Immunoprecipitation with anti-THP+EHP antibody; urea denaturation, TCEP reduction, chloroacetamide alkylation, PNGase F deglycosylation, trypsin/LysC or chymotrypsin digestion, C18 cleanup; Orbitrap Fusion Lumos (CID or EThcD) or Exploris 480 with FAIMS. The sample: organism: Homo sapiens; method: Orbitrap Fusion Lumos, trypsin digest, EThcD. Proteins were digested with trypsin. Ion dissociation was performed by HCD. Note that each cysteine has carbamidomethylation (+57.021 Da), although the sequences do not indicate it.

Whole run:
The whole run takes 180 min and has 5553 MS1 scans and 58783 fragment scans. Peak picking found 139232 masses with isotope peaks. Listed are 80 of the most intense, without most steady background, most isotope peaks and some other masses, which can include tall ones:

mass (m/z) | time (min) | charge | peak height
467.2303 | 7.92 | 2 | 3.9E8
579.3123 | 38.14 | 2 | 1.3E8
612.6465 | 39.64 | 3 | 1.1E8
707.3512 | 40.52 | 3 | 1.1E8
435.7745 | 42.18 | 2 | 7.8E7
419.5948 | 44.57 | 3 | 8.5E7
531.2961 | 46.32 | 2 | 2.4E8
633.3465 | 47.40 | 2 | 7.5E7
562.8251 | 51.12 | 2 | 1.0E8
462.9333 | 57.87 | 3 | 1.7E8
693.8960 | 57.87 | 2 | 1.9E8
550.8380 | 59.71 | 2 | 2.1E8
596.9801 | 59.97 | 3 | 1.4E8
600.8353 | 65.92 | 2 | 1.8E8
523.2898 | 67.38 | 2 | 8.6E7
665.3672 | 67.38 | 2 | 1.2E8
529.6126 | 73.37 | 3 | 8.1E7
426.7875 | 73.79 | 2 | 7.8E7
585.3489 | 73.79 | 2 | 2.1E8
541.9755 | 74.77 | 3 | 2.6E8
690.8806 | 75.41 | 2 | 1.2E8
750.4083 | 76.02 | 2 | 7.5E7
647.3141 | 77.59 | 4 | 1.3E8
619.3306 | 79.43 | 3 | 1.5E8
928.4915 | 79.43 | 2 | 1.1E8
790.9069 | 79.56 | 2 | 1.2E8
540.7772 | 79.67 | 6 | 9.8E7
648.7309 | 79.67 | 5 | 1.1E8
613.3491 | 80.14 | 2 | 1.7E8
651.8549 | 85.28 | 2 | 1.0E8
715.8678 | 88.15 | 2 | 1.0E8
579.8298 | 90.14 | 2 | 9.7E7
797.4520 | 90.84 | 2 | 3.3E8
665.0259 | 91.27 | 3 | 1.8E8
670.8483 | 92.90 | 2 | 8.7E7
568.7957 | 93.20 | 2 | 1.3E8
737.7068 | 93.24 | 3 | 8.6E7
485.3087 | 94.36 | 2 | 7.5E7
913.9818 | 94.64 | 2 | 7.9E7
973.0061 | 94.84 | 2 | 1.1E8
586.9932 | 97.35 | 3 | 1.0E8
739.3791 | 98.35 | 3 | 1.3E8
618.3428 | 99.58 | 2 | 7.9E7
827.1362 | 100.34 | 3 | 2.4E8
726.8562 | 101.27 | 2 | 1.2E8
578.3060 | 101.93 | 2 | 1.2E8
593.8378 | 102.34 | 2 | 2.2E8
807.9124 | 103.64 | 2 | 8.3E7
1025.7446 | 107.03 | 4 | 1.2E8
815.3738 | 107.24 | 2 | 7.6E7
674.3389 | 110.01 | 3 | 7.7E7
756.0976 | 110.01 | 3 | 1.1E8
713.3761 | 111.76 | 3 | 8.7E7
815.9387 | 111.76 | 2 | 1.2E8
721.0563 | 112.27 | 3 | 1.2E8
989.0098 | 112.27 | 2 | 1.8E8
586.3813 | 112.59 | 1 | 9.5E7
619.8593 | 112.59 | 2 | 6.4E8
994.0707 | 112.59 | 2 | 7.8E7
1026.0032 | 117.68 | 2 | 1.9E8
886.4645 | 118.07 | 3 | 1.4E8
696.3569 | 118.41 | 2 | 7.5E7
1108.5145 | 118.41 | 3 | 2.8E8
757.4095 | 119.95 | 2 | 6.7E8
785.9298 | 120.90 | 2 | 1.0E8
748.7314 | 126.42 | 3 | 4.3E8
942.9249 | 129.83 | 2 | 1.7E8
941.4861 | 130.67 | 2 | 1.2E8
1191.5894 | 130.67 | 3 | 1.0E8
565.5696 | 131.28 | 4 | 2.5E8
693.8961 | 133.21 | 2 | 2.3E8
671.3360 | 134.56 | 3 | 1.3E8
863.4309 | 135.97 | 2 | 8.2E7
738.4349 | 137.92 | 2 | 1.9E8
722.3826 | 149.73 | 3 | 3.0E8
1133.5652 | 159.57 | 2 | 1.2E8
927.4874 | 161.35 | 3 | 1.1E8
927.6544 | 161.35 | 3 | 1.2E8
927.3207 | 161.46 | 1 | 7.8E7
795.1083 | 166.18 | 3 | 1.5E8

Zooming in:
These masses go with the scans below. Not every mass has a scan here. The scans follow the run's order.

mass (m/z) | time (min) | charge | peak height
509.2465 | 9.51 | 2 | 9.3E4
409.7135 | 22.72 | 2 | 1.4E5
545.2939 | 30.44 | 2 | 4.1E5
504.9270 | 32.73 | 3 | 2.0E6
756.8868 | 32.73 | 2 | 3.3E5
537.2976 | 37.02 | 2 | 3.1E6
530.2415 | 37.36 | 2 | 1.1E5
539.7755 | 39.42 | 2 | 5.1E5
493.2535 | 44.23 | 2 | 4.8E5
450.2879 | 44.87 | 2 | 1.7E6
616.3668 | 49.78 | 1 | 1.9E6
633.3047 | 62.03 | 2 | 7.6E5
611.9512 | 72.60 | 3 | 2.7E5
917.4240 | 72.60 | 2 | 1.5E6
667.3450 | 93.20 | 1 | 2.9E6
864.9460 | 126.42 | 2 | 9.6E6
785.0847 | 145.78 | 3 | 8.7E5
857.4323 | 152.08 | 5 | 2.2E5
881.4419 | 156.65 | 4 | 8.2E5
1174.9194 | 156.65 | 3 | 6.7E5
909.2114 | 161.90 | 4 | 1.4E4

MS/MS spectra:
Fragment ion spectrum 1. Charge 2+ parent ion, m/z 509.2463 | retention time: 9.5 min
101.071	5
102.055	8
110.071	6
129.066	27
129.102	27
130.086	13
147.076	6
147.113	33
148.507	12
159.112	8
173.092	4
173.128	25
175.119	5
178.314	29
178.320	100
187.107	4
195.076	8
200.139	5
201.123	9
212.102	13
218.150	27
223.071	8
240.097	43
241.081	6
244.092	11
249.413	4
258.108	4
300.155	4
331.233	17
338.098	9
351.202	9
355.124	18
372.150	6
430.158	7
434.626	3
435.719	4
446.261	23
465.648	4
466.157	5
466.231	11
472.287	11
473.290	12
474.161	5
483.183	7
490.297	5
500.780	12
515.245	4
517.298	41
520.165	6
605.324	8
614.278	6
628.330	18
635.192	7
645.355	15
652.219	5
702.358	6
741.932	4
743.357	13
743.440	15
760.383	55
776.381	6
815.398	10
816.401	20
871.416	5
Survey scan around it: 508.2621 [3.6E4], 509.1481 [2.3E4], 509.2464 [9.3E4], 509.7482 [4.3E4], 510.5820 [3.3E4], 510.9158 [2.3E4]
Rank 1: EQDQADLAK
Estimated probability: 99%
Assigned peaks:
101.071	5	imm. Q
102.055	8	a1
110.071	6	none
129.066	27	none
129.102	27	y1-H2O
130.086	13	y1-NH3
147.076	6	none
147.113	33	y1
148.507	12	none
159.112	8	none
173.092	4	none
173.128	25	none
175.119	5	none
178.314	29	none
178.320	100	none
187.107	4	none
195.076	8	none
200.139	5	y2-H2O
201.123	9	y2-NH3
212.102	13	none
218.150	27	y2
223.071	8	none
240.097	43	b2-H2O
241.081	6	b2-NH3
244.092	11	int. QD
249.413	4	none
258.108	4	b2
300.155	4	int. ADL
331.233	17	y3
338.098	9	none
351.202	9	none
355.124	18	b3-H2O
372.150	6	int. QDQ
430.158	7	int. DQAD
434.626	3	none
435.719	4	y8-H2O 2+
446.261	23	y4
465.648	4	none
466.157	5	none
466.231	11	none
472.287	11	none
473.290	12	none
474.161	5	none
483.183	7	b4-H2O
490.297	5	none
500.780	12	none
515.245	4	none
517.298	41	y5
520.165	6	none
605.324	8	none
614.278	6	none
628.330	18	y6-NH3
635.192	7	none
645.355	15	y6
652.219	5	none
702.358	6	none
741.932	4	none
743.357	13	y7-NH3
743.440	15	none
760.383	55	y7
776.381	6	none
815.398	10	none
816.401	20	none
871.416	5	y8-NH3

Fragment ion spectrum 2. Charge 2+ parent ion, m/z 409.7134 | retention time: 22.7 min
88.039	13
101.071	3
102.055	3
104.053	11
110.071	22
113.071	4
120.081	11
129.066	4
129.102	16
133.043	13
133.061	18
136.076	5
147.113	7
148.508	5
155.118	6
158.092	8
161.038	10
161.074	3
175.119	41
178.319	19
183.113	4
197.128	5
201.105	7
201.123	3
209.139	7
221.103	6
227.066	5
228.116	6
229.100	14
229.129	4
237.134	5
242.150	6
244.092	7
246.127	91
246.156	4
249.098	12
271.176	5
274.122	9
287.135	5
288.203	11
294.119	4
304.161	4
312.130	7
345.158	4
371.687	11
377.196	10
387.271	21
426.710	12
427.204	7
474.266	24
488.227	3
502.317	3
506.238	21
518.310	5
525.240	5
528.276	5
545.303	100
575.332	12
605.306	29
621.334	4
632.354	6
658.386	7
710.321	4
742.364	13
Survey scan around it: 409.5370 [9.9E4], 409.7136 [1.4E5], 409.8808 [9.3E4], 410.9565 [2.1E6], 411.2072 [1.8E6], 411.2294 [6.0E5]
Rank 1: CIAGLER
Estimated probability: 95%
Assigned peaks:
88.039	13	none
101.071	3	int. AG-CO
102.055	3	imm. E
104.053	11	none
110.071	22	none
113.071	4	none
120.081	11	none
129.066	4	int. AG
129.102	16	none
133.043	13	a1
133.061	18	none
136.076	5	none
147.113	7	none
148.508	5	none
155.118	6	none
158.092	8	y1-NH3
161.038	10	none
161.074	3	none
175.119	41	y1
178.319	19	none
183.113	4	none
197.128	5	none
201.105	7	none
201.123	3	none
209.139	7	none
221.103	6	none
227.066	5	none
228.116	6	none
229.100	14	none
229.129	4	none
237.134	5	none
242.150	6	int. IAG
244.092	7	none
246.127	91	a2
246.156	4	none
249.098	12	none
271.176	5	none
274.122	9	b2
287.135	5	y2-NH3
288.203	11	none
294.119	4	none
304.161	4	y2
312.130	7	none
345.158	4	b3
371.687	11	none
377.196	10	none
387.271	21	none
426.710	12	none
427.204	7	none
474.266	24	y4
488.227	3	none
502.317	3	none
506.238	21	none
518.310	5	none
525.240	5	none
528.276	5	y5-NH3
545.303	100	y5
575.332	12	none
605.306	29	none
621.334	4	none
632.354	6	none
658.386	7	y6
710.321	4	none
742.364	13	none
Likely also present: DQIQHVEMAR, charge 3, m/z 409.54; its peaks: b2 244.092, y2 246.156, y3 377.196, y4 506.238, y5 605.306, y6 742.364

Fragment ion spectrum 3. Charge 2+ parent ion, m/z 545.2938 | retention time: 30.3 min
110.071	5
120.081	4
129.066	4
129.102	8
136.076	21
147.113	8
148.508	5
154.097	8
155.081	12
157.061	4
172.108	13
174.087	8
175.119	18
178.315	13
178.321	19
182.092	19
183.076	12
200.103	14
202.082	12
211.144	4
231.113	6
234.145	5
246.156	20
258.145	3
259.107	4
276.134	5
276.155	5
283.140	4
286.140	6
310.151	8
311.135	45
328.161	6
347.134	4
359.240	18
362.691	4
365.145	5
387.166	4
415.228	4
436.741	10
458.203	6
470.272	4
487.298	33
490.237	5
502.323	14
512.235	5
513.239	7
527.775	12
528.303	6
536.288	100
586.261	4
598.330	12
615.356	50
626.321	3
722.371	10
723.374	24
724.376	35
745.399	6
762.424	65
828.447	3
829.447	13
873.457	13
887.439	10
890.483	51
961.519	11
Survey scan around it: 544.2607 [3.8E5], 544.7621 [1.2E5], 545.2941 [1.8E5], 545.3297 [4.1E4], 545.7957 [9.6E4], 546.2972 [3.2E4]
Rank 1: QAQFQQLAR
Estimated probability: 99%
Assigned peaks:
110.071	5	none
120.081	4	imm. F
129.066	4	none
129.102	8	none
136.076	21	none
147.113	8	none
148.508	5	none
154.097	8	none
155.081	12	none
157.061	4	none
172.108	13	a2
174.087	8	none
175.119	18	y1
178.315	13	none
178.321	19	none
182.092	19	b2-H2O
183.076	12	b2-NH3
200.103	14	b2
202.082	12	none
211.144	4	none
231.113	6	none
234.145	5	none
246.156	20	y2
258.145	3	none
259.107	4	none
276.134	5	int. QF
276.155	5	none
283.140	4	none
286.140	6	none
310.151	8	b3-H2O
311.135	45	b3-NH3
328.161	6	b3
347.134	4	none
359.240	18	y3
362.691	4	none
365.145	5	none
387.166	4	none
415.228	4	none
436.741	10	none
458.203	6	b4-NH3
470.272	4	y4-NH3
487.298	33	y4
490.237	5	none
502.323	14	none
512.235	5	none
513.239	7	none
527.775	12	none
528.303	6	none
536.288	100	prec-H2O 2+
586.261	4	b5-NH3
598.330	12	y5-NH3
615.356	50	y5
626.321	3	none
722.371	10	none
723.374	24	none
724.376	35	none
745.399	6	y6-NH3
762.424	65	y6
828.447	3	none
829.447	13	none
873.457	13	y7-NH3
887.439	10	none
890.483	51	y7
961.519	11	y8

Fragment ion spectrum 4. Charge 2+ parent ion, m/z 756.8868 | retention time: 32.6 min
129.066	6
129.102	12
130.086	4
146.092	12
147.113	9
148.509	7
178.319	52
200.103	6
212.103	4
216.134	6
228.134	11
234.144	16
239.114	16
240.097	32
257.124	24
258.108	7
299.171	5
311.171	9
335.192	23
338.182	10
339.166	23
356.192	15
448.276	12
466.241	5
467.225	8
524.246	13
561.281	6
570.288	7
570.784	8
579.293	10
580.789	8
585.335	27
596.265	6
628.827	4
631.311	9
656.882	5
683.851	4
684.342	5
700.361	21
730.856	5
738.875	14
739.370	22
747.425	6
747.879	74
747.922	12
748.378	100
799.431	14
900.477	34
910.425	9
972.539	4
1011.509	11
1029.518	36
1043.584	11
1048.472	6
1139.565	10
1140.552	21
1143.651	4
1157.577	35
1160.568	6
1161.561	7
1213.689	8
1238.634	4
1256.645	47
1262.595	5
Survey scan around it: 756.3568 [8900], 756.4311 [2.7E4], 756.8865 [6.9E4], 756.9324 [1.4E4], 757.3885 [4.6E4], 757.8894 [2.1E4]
Rank 1: QQVQETVDHLTSK
Estimated probability: 99%
Assigned peaks:
129.066	6	none
129.102	12	y1-H2O
130.086	4	y1-NH3
146.092	12	none
147.113	9	y1
148.509	7	none
178.319	52	none
200.103	6	none
212.103	4	none
216.134	6	y2-H2O
228.134	11	int. QV
234.144	16	y2
239.114	16	b2-H2O
240.097	32	b2-NH3
257.124	24	b2
258.108	7	int. QE
299.171	5	none
311.171	9	none
335.192	23	y3
338.182	10	b3-H2O
339.166	23	b3-NH3
356.192	15	b3
448.276	12	y4
466.241	5	b4-H2O
467.225	8	b4-NH3
524.246	13	b9-H2O 2+
561.281	6	none
570.288	7	y10-H2O 2+
570.784	8	y10-NH3 2+
579.293	10	y10 2+
580.789	8	b10-H2O 2+
585.335	27	y5
596.265	6	b5-NH3
628.827	4	y11 2+
631.311	9	b11-H2O 2+
656.882	5	none
683.851	4	y12-H2O 2+
684.342	5	y12-NH3 2+
700.361	21	y6
730.856	5	none
738.875	14	none
739.370	22	none
747.425	6	none
747.879	74	prec-H2O 2+
747.922	12	none
748.378	100	prec-NH3 2+
799.431	14	y7
900.477	34	y8
910.425	9	b8-H2O
972.539	4	none
1011.509	11	y9-H2O
1029.518	36	y9
1043.584	11	none
1048.472	6	b9-NH3
1139.565	10	y10-H2O
1140.552	21	y10-NH3
1143.651	4	none
1157.577	35	y10
1160.568	6	b10-H2O
1161.561	7	b10-NH3
1213.689	8	none
1238.634	4	y11-H2O
1256.645	47	y11
1262.595	5	b11-NH3

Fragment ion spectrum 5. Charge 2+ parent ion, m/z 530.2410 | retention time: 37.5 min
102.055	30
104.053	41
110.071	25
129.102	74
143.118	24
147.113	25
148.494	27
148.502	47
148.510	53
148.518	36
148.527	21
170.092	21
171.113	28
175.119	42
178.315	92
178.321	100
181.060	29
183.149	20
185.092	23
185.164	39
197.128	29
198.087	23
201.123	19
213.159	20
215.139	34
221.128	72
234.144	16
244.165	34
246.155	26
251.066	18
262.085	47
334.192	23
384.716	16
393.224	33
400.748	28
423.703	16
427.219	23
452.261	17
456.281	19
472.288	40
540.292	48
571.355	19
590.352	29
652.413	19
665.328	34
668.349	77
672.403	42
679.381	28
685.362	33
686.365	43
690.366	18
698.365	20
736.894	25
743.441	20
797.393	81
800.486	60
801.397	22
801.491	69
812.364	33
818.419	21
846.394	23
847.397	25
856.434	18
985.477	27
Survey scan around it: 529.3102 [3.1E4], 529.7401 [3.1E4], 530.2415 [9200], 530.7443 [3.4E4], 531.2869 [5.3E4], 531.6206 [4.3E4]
Rank 1: NM[+15.9949]EQFFAR at M+1
Estimated probability: 99%
Assigned peaks:
102.055	30	imm. E
104.053	41	imm. M
110.071	25	none
129.102	74	none
143.118	24	none
147.113	25	none
148.494	27	none
148.502	47	none
148.510	53	none
148.518	36	none
148.527	21	none
170.092	21	none
171.113	28	none
175.119	42	y1
178.315	92	none
178.321	100	none
181.060	29	none
183.149	20	none
185.092	23	none
185.164	39	none
197.128	29	none
198.087	23	b2-CH4SO
201.123	19	none
213.159	20	none
215.139	34	none
221.128	72	none
234.144	16	none
244.165	34	none
246.155	26	y2
251.066	18	none
262.085	47	b2
334.192	23	none
384.716	16	none
393.224	33	y3
400.748	28	none
423.703	16	none
427.219	23	none
452.261	17	none
456.281	19	none
472.288	40	none
540.292	48	y4
571.355	19	none
590.352	29	none
652.413	19	none
665.328	34	none
668.349	77	y5
672.403	42	none
679.381	28	none
685.362	33	none
686.365	43	none
690.366	18	none
698.365	20	none
736.894	25	none
743.441	20	none
797.393	81	y6
800.486	60	none
801.397	22	none
801.491	69	none
812.364	33	none
818.419	21	none
846.394	23	none
847.397	25	none
856.434	18	none
985.477	27	none

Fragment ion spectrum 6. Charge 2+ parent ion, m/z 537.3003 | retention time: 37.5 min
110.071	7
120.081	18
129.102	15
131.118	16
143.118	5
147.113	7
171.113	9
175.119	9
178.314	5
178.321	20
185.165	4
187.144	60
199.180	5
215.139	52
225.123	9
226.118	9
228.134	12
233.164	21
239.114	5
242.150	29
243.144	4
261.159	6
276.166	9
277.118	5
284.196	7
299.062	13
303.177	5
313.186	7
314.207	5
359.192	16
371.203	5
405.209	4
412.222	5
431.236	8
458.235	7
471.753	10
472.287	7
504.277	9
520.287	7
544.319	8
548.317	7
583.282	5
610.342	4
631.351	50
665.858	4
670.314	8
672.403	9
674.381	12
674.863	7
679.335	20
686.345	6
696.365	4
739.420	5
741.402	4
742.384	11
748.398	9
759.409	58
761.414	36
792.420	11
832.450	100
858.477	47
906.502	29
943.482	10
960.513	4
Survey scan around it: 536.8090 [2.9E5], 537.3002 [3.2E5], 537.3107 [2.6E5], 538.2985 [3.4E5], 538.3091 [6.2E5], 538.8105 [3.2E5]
Rank 1: LQASGLVETR
Estimated probability: 99%
Assigned peaks:
110.071	7	none
120.081	18	none
129.102	15	none
131.118	16	none
143.118	5	none
147.113	7	none
171.113	9	none
175.119	9	y1
178.314	5	none
178.321	20	none
185.165	4	none
187.144	60	none
199.180	5	none
215.139	52	none
225.123	9	b2-NH3
226.118	9	none
228.134	12	none
233.164	21	none
239.114	5	none
242.150	29	b2
243.144	4	none
261.159	6	none
276.166	9	y2
277.118	5	none
284.196	7	none
299.062	13	none
303.177	5	none
313.186	7	b3
314.207	5	none
359.192	16	none
371.203	5	none
405.209	4	y3
412.222	5	none
431.236	8	none
458.235	7	none
471.753	10	y9-H2O 2+
472.287	7	none
504.277	9	y4
520.287	7	none
544.319	8	none
548.317	7	none
583.282	5	none
610.342	4	none
631.351	50	none
665.858	4	none
670.314	8	none
672.403	9	none
674.381	12	y6
674.863	7	none
679.335	20	none
686.345	6	none
696.365	4	none
739.420	5	none
741.402	4	none
742.384	11	none
748.398	9	none
759.409	58	none
761.414	36	y7
792.420	11	none
832.450	100	y8
858.477	47	none
906.502	29	none
943.482	10	y9-NH3
960.513	4	y9
Likely also present: TLVQSLQQR, charge 2, m/z 536.81; its peaks: b2 215.139, y2 303.177, b3 314.207, y3 431.236, y4 544.319, y5 631.351, y6 759.409, y7 858.477

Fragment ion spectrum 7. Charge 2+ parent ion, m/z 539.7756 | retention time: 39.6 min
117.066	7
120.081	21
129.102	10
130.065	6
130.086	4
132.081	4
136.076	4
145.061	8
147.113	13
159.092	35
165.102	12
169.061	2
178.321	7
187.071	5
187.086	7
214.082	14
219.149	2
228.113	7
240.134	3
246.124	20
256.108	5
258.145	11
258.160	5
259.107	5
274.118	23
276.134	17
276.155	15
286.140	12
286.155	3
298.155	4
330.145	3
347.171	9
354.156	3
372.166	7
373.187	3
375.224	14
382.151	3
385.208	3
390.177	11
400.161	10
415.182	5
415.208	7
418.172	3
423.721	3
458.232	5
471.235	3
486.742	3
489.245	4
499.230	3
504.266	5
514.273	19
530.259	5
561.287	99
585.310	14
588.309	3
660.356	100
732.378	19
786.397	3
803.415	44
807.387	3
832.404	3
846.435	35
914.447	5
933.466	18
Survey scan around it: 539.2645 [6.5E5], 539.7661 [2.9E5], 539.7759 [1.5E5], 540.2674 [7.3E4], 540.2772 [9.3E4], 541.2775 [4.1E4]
Rank 1: FQAFAPGQGR
Estimated probability: 90%
Assigned peaks:
117.066	7	none
120.081	21	imm. F
129.102	10	none
130.065	6	none
130.086	4	none
132.081	4	none
136.076	4	none
145.061	8	none
147.113	13	none
159.092	35	none
165.102	12	none
169.061	2	none
178.321	7	none
187.071	5	none
187.086	7	none
214.082	14	none
219.149	2	none
228.113	7	none
240.134	3	none
246.124	20	none
256.108	5	none
258.145	11	none
258.160	5	none
259.107	5	b2-NH3
274.118	23	none
276.134	17	b2
276.155	15	none
286.140	12	none
286.155	3	none
298.155	4	none
330.145	3	b3-NH3
347.171	9	b3
354.156	3	none
372.166	7	none
373.187	3	int. FAPG
375.224	14	none
382.151	3	none
385.208	3	none
390.177	11	none
400.161	10	none
415.182	5	none
415.208	7	none
418.172	3	none
423.721	3	none
458.232	5	none
471.235	3	none
486.742	3	none
489.245	4	none
499.230	3	none
504.266	5	none
514.273	19	y5
530.259	5	none
561.287	99	none
585.310	14	y6
588.309	3	none
660.356	100	none
732.378	19	y7
786.397	3	none
803.415	44	y8
807.387	3	none
832.404	3	none
846.435	35	none
914.447	5	y9-NH3
933.466	18	none

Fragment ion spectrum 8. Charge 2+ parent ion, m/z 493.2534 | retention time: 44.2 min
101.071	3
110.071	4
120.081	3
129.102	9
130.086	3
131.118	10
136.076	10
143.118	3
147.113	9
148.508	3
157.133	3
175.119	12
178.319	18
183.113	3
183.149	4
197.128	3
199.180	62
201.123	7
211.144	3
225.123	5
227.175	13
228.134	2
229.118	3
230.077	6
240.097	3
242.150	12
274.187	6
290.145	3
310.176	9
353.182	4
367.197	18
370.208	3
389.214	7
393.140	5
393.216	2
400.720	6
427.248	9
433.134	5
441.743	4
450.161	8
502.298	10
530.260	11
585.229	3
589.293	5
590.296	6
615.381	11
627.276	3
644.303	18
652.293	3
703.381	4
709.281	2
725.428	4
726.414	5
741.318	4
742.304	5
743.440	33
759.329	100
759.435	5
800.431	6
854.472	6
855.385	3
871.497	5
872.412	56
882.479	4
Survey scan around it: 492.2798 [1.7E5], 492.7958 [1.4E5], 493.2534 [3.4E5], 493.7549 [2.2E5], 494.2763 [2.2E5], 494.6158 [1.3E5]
Rank 1: LLDNYGYK
Estimated probability: 99%
Assigned peaks:
101.071	3	none
110.071	4	none
120.081	3	none
129.102	9	y1-H2O
130.086	3	y1-NH3
131.118	10	none
136.076	10	imm. Y
143.118	3	none
147.113	9	y1
148.508	3	none
157.133	3	none
175.119	12	none
178.319	18	none
183.113	3	none
183.149	4	none
197.128	3	none
199.180	62	a2
201.123	7	int. LD-CO
211.144	3	none
225.123	5	none
227.175	13	b2
228.134	2	none
229.118	3	int. LD
230.077	6	int. DN
240.097	3	none
242.150	12	none
274.187	6	none
290.145	3	none
310.176	9	y2
353.182	4	none
367.197	18	y3
370.208	3	none
389.214	7	none
393.140	5	int. DNY
393.216	2	none
400.720	6	none
427.248	9	none
433.134	5	none
441.743	4	none
450.161	8	int. DNYG
502.298	10	none
530.260	11	y4
585.229	3	none
589.293	5	none
590.296	6	none
615.381	11	none
627.276	3	y5-NH3
644.303	18	y5
652.293	3	none
703.381	4	none
709.281	2	none
725.428	4	none
726.414	5	none
741.318	4	y6-H2O
742.304	5	y6-NH3
743.440	33	none
759.329	100	y6
759.435	5	none
800.431	6	none
854.472	6	none
855.385	3	y7-NH3
871.497	5	none
872.412	56	y7
882.479	4	none

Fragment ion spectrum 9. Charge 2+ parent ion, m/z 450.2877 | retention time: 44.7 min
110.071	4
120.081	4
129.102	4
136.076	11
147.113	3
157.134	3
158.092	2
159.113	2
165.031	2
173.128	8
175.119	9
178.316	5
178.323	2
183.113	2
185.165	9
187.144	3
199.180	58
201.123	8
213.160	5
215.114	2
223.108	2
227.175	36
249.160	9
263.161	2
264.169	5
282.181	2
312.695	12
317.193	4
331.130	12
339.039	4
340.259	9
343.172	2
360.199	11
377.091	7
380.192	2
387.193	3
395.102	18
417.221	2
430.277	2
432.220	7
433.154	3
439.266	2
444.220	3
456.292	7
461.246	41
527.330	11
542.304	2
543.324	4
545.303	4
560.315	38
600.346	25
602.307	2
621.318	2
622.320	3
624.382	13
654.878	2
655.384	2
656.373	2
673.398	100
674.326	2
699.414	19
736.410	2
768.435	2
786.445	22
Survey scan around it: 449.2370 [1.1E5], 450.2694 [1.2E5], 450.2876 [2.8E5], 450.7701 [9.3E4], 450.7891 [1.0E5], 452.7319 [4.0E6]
Rank 1: IILVTGAGR
Estimated probability: 99%
Assigned peaks:
110.071	4	none
120.081	4	none
129.102	4	none
136.076	11	none
147.113	3	none
157.134	3	none
158.092	2	y1-NH3
159.113	2	none
165.031	2	none
173.128	8	int. VT-CO
175.119	9	y1
178.316	5	none
178.323	2	none
183.113	2	int. VT-H2O
185.165	9	int. LV-CO
187.144	3	none
199.180	58	a2
201.123	8	int. VT
213.160	5	int. LV
215.114	2	y2-NH3
223.108	2	none
227.175	36	b2
249.160	9	none
263.161	2	none
264.169	5	none
282.181	2	none
312.695	12	none
317.193	4	none
331.130	12	none
339.039	4	none
340.259	9	b3
343.172	2	y4-NH3
360.199	11	y4
377.091	7	none
380.192	2	none
387.193	3	none
395.102	18	none
417.221	2	none
430.277	2	none
432.220	7	none
433.154	3	none
439.266	2	none
444.220	3	y5-NH3
456.292	7	none
461.246	41	y5
527.330	11	none
542.304	2	y6-H2O
543.324	4	none
545.303	4	none
560.315	38	y6
600.346	25	none
602.307	2	none
621.318	2	none
622.320	3	none
624.382	13	none
654.878	2	none
655.384	2	y7-H2O
656.373	2	y7-NH3
673.398	100	y7
674.326	2	none
699.414	19	none
736.410	2	none
768.435	2	none
786.445	22	none

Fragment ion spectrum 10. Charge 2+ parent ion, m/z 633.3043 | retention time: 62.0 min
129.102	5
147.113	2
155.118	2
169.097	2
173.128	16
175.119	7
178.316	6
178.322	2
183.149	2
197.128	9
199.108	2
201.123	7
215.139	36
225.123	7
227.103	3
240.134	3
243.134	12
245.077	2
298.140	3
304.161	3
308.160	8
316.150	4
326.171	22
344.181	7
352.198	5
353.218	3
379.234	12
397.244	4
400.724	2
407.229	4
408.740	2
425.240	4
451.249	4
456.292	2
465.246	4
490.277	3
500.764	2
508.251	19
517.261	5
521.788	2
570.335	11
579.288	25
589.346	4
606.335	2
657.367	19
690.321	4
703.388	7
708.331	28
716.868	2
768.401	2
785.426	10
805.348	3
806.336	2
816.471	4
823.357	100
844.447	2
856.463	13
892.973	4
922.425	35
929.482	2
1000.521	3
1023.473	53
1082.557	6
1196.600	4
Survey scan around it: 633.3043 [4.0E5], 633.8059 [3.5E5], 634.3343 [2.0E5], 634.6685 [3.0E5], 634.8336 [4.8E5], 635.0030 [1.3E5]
Rank 1: ELTVDEAGFER
Estimated probability: 99%
Assigned peaks:
129.102	5	none
147.113	2	none
155.118	2	none
169.097	2	none
173.128	16	int. TV-CO
175.119	7	y1
178.316	6	none
178.322	2	none
183.149	2	none
197.128	9	none
199.108	2	none
201.123	7	int. TV
215.139	36	a2
225.123	7	b2-H2O
227.103	3	none
240.134	3	none
243.134	12	b2
245.077	2	int. DE
298.140	3	int. TVD-H2O
304.161	3	y2
308.160	8	none
316.150	4	int. TVD
326.171	22	b3-H2O
344.181	7	b3
352.198	5	none
353.218	3	none
379.234	12	none
397.244	4	none
400.724	2	none
407.229	4	none
408.740	2	none
425.240	4	b4-H2O
451.249	4	none
456.292	2	none
465.246	4	none
490.277	3	none
500.764	2	none
508.251	19	y4
517.261	5	none
521.788	2	none
570.335	11	none
579.288	25	y5
589.346	4	none
606.335	2	none
657.367	19	none
690.321	4	y6-H2O
703.388	7	none
708.331	28	y6
716.868	2	none
768.401	2	none
785.426	10	none
805.348	3	y7-H2O
806.336	2	y7-NH3
816.471	4	none
823.357	100	y7
844.447	2	none
856.463	13	none
892.973	4	none
922.425	35	y8
929.482	2	none
1000.521	3	none
1023.473	53	y9
1082.557	6	none
1196.600	4	none

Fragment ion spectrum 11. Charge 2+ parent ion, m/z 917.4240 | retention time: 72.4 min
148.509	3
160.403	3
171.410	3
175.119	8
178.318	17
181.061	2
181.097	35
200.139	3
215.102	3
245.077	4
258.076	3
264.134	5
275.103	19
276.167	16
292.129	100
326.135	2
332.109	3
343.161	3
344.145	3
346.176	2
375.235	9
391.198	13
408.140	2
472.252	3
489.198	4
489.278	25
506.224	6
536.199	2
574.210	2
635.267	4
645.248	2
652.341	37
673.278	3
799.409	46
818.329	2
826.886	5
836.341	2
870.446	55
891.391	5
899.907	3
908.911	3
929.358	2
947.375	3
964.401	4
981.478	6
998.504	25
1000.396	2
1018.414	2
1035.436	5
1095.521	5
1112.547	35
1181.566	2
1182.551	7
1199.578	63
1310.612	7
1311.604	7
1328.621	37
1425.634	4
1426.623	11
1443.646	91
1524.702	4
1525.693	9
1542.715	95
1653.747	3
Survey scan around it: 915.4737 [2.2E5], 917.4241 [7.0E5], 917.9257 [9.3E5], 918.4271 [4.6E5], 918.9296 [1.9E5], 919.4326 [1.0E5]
Rank 1: YQVDESNQAFYNVTR
Estimated probability: 99%
Assigned peaks:
148.509	3	none
160.403	3	none
171.410	3	none
175.119	8	y1
178.318	17	none
181.061	2	none
181.097	35	none
200.139	3	none
215.102	3	int. VD
245.077	4	int. DE
258.076	3	none
264.134	5	a2
275.103	19	b2-NH3
276.167	16	y2
292.129	100	b2
326.135	2	int. VDE-H2O
332.109	3	int. DES
343.161	3	int. QVD
344.145	3	int. VDE
346.176	2	none
375.235	9	y3
391.198	13	b3
408.140	2	none
472.252	3	y4-NH3
489.198	4	b4-NH3
489.278	25	y4
506.224	6	b4
536.199	2	none
574.210	2	none
635.267	4	b5
645.248	2	none
652.341	37	y5
673.278	3	none
799.409	46	y6
818.329	2	b7-H2O
826.886	5	y14-H2O 2+
836.341	2	b7
870.446	55	y7
891.391	5	none
899.907	3	none
908.911	3	prec-NH3 2+
929.358	2	none
947.375	3	b8-NH3
964.401	4	b8
981.478	6	y8-NH3
998.504	25	y8
1000.396	2	none
1018.414	2	b9-NH3
1035.436	5	b9
1095.521	5	y9-NH3
1112.547	35	y9
1181.566	2	y10-H2O
1182.551	7	y10-NH3
1199.578	63	y10
1310.612	7	y11-H2O
1311.604	7	y11-NH3
1328.621	37	y11
1425.634	4	y12-H2O
1426.623	11	y12-NH3
1443.646	91	y12
1524.702	4	y13-H2O
1525.693	9	y13-NH3
1542.715	95	y13
1653.747	3	y14-NH3

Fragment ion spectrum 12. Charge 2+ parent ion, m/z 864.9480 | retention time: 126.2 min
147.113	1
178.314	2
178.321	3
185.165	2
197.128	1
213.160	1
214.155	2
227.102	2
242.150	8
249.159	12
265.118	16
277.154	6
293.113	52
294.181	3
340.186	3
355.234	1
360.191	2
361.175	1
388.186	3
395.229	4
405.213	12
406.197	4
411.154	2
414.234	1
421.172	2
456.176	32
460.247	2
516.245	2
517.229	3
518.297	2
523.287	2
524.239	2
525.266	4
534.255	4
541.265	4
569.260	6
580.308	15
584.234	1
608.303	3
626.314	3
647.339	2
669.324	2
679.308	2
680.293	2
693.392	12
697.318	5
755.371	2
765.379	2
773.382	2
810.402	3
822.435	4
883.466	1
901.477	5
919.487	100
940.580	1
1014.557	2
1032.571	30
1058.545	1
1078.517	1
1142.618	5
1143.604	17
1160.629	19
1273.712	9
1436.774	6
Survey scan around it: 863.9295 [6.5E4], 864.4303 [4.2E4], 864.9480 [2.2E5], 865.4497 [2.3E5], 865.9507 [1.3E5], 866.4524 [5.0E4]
Rank 1: YEYIQLPEIGQTFK
Estimated probability: 99%
Assigned peaks:
147.113	1	y1
178.314	2	none
178.321	3	none
185.165	2	none
197.128	1	none
213.160	1	none
214.155	2	int. IQ-CO
227.102	2	int. PE
242.150	8	int. IQ
249.159	12	none
265.118	16	a2
277.154	6	y2-NH3
293.113	52	b2
294.181	3	y2
340.186	3	int. LPE
355.234	1	int. IQL
360.191	2	none
361.175	1	none
388.186	3	int. EYI-H2O
395.229	4	y3
405.213	12	int. YIQ
406.197	4	int. EYI
411.154	2	none
414.234	1	none
421.172	2	none
456.176	32	b3
460.247	2	y8 2+
516.245	2	none
517.229	3	none
518.297	2	int. YIQL
523.287	2	y4
524.239	2	none
525.266	4	int. PEIGQ
534.255	4	int. EYIQ
541.265	4	a4
569.260	6	b4
580.308	15	y5
584.234	1	none
608.303	3	none
626.314	3	int. PEIGQT
647.339	2	none
669.324	2	a5
679.308	2	b5-H2O
680.293	2	b5-NH3
693.392	12	y6
697.318	5	b5
755.371	2	none
765.379	2	none
773.382	2	none
810.402	3	b6
822.435	4	y7
883.466	1	none
901.477	5	y8-H2O
919.487	100	y8
940.580	1	none
1014.557	2	y9-H2O
1032.571	30	y9
1058.545	1	none
1078.517	1	none
1142.618	5	y10-H2O
1143.604	17	y10-NH3
1160.629	19	y10
1273.712	9	y11
1436.774	6	y12

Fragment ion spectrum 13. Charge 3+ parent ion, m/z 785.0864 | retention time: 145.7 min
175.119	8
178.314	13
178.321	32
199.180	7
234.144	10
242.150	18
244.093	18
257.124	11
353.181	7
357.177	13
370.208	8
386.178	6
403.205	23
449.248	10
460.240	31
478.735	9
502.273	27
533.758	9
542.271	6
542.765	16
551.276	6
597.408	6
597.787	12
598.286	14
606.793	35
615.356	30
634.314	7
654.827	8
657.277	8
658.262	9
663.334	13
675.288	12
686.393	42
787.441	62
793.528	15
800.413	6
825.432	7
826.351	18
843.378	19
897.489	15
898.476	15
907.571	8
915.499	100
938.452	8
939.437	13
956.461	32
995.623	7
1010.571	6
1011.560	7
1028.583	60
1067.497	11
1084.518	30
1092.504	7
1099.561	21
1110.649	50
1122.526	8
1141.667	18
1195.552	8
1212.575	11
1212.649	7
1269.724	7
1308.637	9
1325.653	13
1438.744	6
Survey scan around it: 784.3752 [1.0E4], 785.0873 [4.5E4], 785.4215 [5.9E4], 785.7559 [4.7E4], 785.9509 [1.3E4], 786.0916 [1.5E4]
Rank 1: QFFHDPALQQLIQTALVNNR
Estimated probability: 99%
Assigned peaks:
175.119	8	y1
178.314	13	none
178.321	32	none
199.180	7	none
234.144	10	none
242.150	18	int. LQ
244.093	18	none
257.124	11	int. QQ
353.181	7	none
357.177	13	none
370.208	8	int. LQQ
386.178	6	y3-NH3
403.205	23	y3
449.248	10	y8-H2O 2+
460.240	31	none
478.735	9	b8 2+
502.273	27	y4
533.758	9	b9-H2O 2+
542.271	6	none
542.765	16	b9 2+
551.276	6	none
597.408	6	none
597.787	12	b10-H2O 2+
598.286	14	b10-H2O 2+ 13C
606.793	35	b10 2+
615.356	30	y5
634.314	7	none
654.827	8	b11-NH3 2+
657.277	8	b5-H2O
658.262	9	b5-NH3
663.334	13	b11 2+
675.288	12	b5
686.393	42	y6
787.441	62	y7
793.528	15	none
800.413	6	none
825.432	7	b14-H2O 2+
826.351	18	b7-NH3
843.378	19	b7
897.489	15	y16 2+
898.476	15	y8-NH3
907.571	8	none
915.499	100	y8
938.452	8	b8-H2O
939.437	13	b8-NH3
956.461	32	b8
995.623	7	none
1010.571	6	y9-H2O
1011.560	7	y9-NH3
1028.583	60	y9
1067.497	11	b9-NH3
1084.518	30	b9
1092.504	7	none
1099.561	21	none
1110.649	50	none
1122.526	8	none
1141.667	18	y10
1195.552	8	b10-NH3
1212.575	11	b10
1212.649	7	none
1269.724	7	y11
1308.637	9	b11-NH3
1325.653	13	b11
1438.744	6	b12

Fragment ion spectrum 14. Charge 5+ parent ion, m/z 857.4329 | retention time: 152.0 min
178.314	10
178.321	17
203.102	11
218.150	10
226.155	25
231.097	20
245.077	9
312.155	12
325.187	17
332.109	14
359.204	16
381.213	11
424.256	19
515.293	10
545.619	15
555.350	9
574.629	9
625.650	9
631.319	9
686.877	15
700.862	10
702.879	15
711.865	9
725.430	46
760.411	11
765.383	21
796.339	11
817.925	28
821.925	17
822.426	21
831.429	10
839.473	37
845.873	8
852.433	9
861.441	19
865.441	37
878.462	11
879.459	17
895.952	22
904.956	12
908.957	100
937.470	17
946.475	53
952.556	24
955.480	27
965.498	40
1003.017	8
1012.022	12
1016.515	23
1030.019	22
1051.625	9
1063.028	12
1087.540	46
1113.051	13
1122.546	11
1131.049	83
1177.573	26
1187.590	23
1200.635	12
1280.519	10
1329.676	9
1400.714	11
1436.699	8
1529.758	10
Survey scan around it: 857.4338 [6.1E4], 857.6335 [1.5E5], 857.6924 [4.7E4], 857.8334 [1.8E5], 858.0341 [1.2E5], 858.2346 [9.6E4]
Rank 1: TEPKPEPVKPAPTFDSSTLSDEISSLEAELAHEQQLYAK
Estimated probability: 99%
Assigned peaks:
178.314	10	none
178.321	17	none
203.102	11	a2
218.150	10	y2
226.155	25	int. PK
231.097	20	b2
245.077	9	int. DE
312.155	12	none
325.187	17	none
332.109	14	int. SDE
359.204	16	none
381.213	11	y3
424.256	19	none
515.293	10	none
545.619	15	b15 3+
555.350	9	none
574.629	9	b16 3+
625.650	9	none
631.319	9	none
686.877	15	b13 2+
700.862	10	y12 2+
702.879	15	none
711.865	9	none
725.430	46	none
760.411	11	b14 2+
765.383	21	y13 2+
796.339	11	none
817.925	28	b15 2+
821.925	17	y14 2+
822.426	21	y14 2+ 13C
831.429	10	none
839.473	37	none
845.873	8	none
852.433	9	b16-H2O 2+
861.441	19	b16 2+
865.441	37	y15 2+
878.462	11	b8
879.459	17	y7
895.952	22	b17-H2O 2+
904.956	12	b17 2+
908.957	100	y16 2+
937.470	17	none
946.475	53	b18-H2O 2+
952.556	24	none
955.480	27	b18 2+
965.498	40	y17 2+
1003.017	8	b19-H2O 2+
1012.022	12	b19 2+
1016.515	23	y8
1030.019	22	y18 2+
1051.625	9	none
1063.028	12	none
1087.540	46	none
1113.051	13	b21 2+
1122.546	11	y20-NH3 2+
1131.049	83	y20 2+
1177.573	26	b22 2+
1187.590	23	y21 2+
1200.635	12	y10
1280.519	10	none
1329.676	9	y11
1400.714	11	y12
1436.699	8	none
1529.758	10	y13

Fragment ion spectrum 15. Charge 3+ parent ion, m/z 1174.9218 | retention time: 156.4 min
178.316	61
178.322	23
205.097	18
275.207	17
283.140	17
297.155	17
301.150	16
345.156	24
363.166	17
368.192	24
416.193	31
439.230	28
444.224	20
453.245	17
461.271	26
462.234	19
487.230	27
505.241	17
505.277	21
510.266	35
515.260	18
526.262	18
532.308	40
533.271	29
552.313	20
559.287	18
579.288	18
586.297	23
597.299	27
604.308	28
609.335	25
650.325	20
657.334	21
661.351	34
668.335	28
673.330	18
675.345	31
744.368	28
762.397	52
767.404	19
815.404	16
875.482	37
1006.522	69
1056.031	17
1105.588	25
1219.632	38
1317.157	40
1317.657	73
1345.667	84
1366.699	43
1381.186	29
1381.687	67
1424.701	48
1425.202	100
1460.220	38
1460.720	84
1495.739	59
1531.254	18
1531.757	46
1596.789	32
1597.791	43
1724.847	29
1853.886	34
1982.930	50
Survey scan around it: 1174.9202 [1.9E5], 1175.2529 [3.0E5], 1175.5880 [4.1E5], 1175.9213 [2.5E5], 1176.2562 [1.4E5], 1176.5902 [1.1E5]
Rank 1: FGVSAAAASAGPAAAAAVVEEQTEFNVMLTEAGEKK
Estimated probability: 99%
Assigned peaks:
178.316	61	none
178.322	23	none
205.097	18	b2
275.207	17	y2
283.140	17	none
297.155	17	int. AGPA
301.150	16	int. SAAA
345.156	24	int. NVM
363.166	17	none
368.192	24	none
416.193	31	none
439.230	28	none
444.224	20	b5-H2O
453.245	17	int. PAAAAA
461.271	26	y4
462.234	19	b5
487.230	27	none
505.241	17	none
505.277	21	a6
510.266	35	none
515.260	18	b6-H2O
526.262	18	none
532.308	40	y5
533.271	29	b6
552.313	20	none
559.287	18	none
579.288	18	none
586.297	23	b7-H2O
597.299	27	none
604.308	28	b7
609.335	25	none
650.325	20	none
657.334	21	b8-H2O
661.351	34	y6
668.335	28	none
673.330	18	none
675.345	31	b8
744.368	28	b9-H2O
762.397	52	y7
767.404	19	none
815.404	16	b10-H2O
875.482	37	y8
1006.522	69	y9
1056.031	17	none
1105.588	25	y10
1219.632	38	y11
1317.157	40	y25 2+
1317.657	73	y25 2+ 13C
1345.667	84	y26 2+
1366.699	43	y12
1381.186	29	y27 2+
1381.687	67	y27 2+ 13C
1424.701	48	y28 2+
1425.202	100	y28 2+ 13C
1460.220	38	y29 2+
1460.720	84	y29 2+ 13C
1495.739	59	y13
1531.254	18	y31 2+
1531.757	46	y31 2+ 13C
1596.789	32	y14
1597.791	43	y14 13C
1724.847	29	y15
1853.886	34	y16
1982.930	50	y17

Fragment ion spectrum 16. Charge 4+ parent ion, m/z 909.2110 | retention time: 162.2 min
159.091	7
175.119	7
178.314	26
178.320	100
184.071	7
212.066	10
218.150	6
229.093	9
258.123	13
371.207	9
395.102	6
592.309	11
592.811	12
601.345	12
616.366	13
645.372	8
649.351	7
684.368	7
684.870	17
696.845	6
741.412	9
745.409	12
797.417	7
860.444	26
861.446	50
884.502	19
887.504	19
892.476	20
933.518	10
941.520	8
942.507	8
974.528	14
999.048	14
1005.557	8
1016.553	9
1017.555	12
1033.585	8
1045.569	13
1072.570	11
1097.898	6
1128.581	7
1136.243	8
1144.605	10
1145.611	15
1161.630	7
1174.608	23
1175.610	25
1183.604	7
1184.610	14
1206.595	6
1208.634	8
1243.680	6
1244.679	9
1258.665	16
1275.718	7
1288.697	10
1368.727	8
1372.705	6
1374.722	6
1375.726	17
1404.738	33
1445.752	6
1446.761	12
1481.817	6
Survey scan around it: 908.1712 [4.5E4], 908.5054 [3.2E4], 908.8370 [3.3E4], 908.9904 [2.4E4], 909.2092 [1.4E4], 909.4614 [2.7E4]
Rank 1: NNDGSFDELKVDGVFIAIGHTPNTSLFEGVLEAK
Estimated probability: 90%
Assigned peaks:
159.091	7	none
175.119	7	none
178.314	26	none
178.320	100	none
184.071	7	none
212.066	10	b2-NH3
218.150	6	y2
229.093	9	b2
258.123	13	none
371.207	9	none
395.102	6	none
592.309	11	none
592.811	12	none
601.345	12	none
616.366	13	y6
645.372	8	none
649.351	7	none
684.368	7	none
684.870	17	none
696.845	6	none
741.412	9	none
745.409	12	y7
797.417	7	none
860.444	26	none
861.446	50	none
884.502	19	none
887.504	19	none
892.476	20	y8
933.518	10	none
941.520	8	none
942.507	8	none
974.528	14	none
999.048	14	none
1005.557	8	y9
1016.553	9	none
1017.555	12	none
1033.585	8	none
1045.569	13	none
1072.570	11	y20 2+
1097.898	6	none
1128.581	7	none
1136.243	8	none
1144.605	10	none
1145.611	15	none
1161.630	7	none
1174.608	23	none
1175.610	25	none
1183.604	7	none
1184.610	14	none
1206.595	6	none
1208.634	8	none
1243.680	6	none
1244.679	9	none
1258.665	16	none
1275.718	7	none
1288.697	10	none
1368.727	8	none
1372.705	6	none
1374.722	6	none
1375.726	17	none
1404.738	33	y13
1445.752	6	none
1446.761	12	none
1481.817	6	none
Likely also present: RYPLAPLENEIALVQSNGIAQWLK, charge 3, m/z 908.50; its peaks: b5 601.345, y5 645.372, y9 1016.553, y10 1144.605, b10 1183.604, y11 1243.680

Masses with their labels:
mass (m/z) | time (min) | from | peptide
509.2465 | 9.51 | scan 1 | EQDQADLAK
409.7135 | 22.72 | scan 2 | CIAGLER
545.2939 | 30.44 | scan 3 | QAQFQQLAR
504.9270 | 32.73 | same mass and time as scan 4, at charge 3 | QQVQETVDHLTSK
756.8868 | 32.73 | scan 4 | QQVQETVDHLTSK
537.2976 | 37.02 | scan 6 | LQASGLVETR
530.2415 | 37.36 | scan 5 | NM[+15.9949]EQFFAR at M+1
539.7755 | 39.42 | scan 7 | FQAFAPGQGR
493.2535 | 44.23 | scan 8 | LLDNYGYK
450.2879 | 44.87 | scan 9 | IILVTGAGR
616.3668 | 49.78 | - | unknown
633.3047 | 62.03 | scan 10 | ELTVDEAGFER
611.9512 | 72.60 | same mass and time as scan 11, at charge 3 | YQVDESNQAFYNVTR
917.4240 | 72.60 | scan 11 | YQVDESNQAFYNVTR
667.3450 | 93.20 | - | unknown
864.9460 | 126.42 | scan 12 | YEYIQLPEIGQTFK
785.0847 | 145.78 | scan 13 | QFFHDPALQQLIQTALVNNR
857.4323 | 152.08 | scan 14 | TEPKPEPVKPAPTFDSSTLSDEISSLEAELAHEQQLYAK
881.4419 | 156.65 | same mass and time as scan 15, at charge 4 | FGVSAAAASAGPAAAAAVVEEQTEFNVMLTEAGEKK
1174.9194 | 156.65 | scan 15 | FGVSAAAASAGPAAAAAVVEEQTEFNVMLTEAGEKK
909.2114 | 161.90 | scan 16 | NNDGSFDELKVDGVFIAIGHTPNTSLFEGVLEAK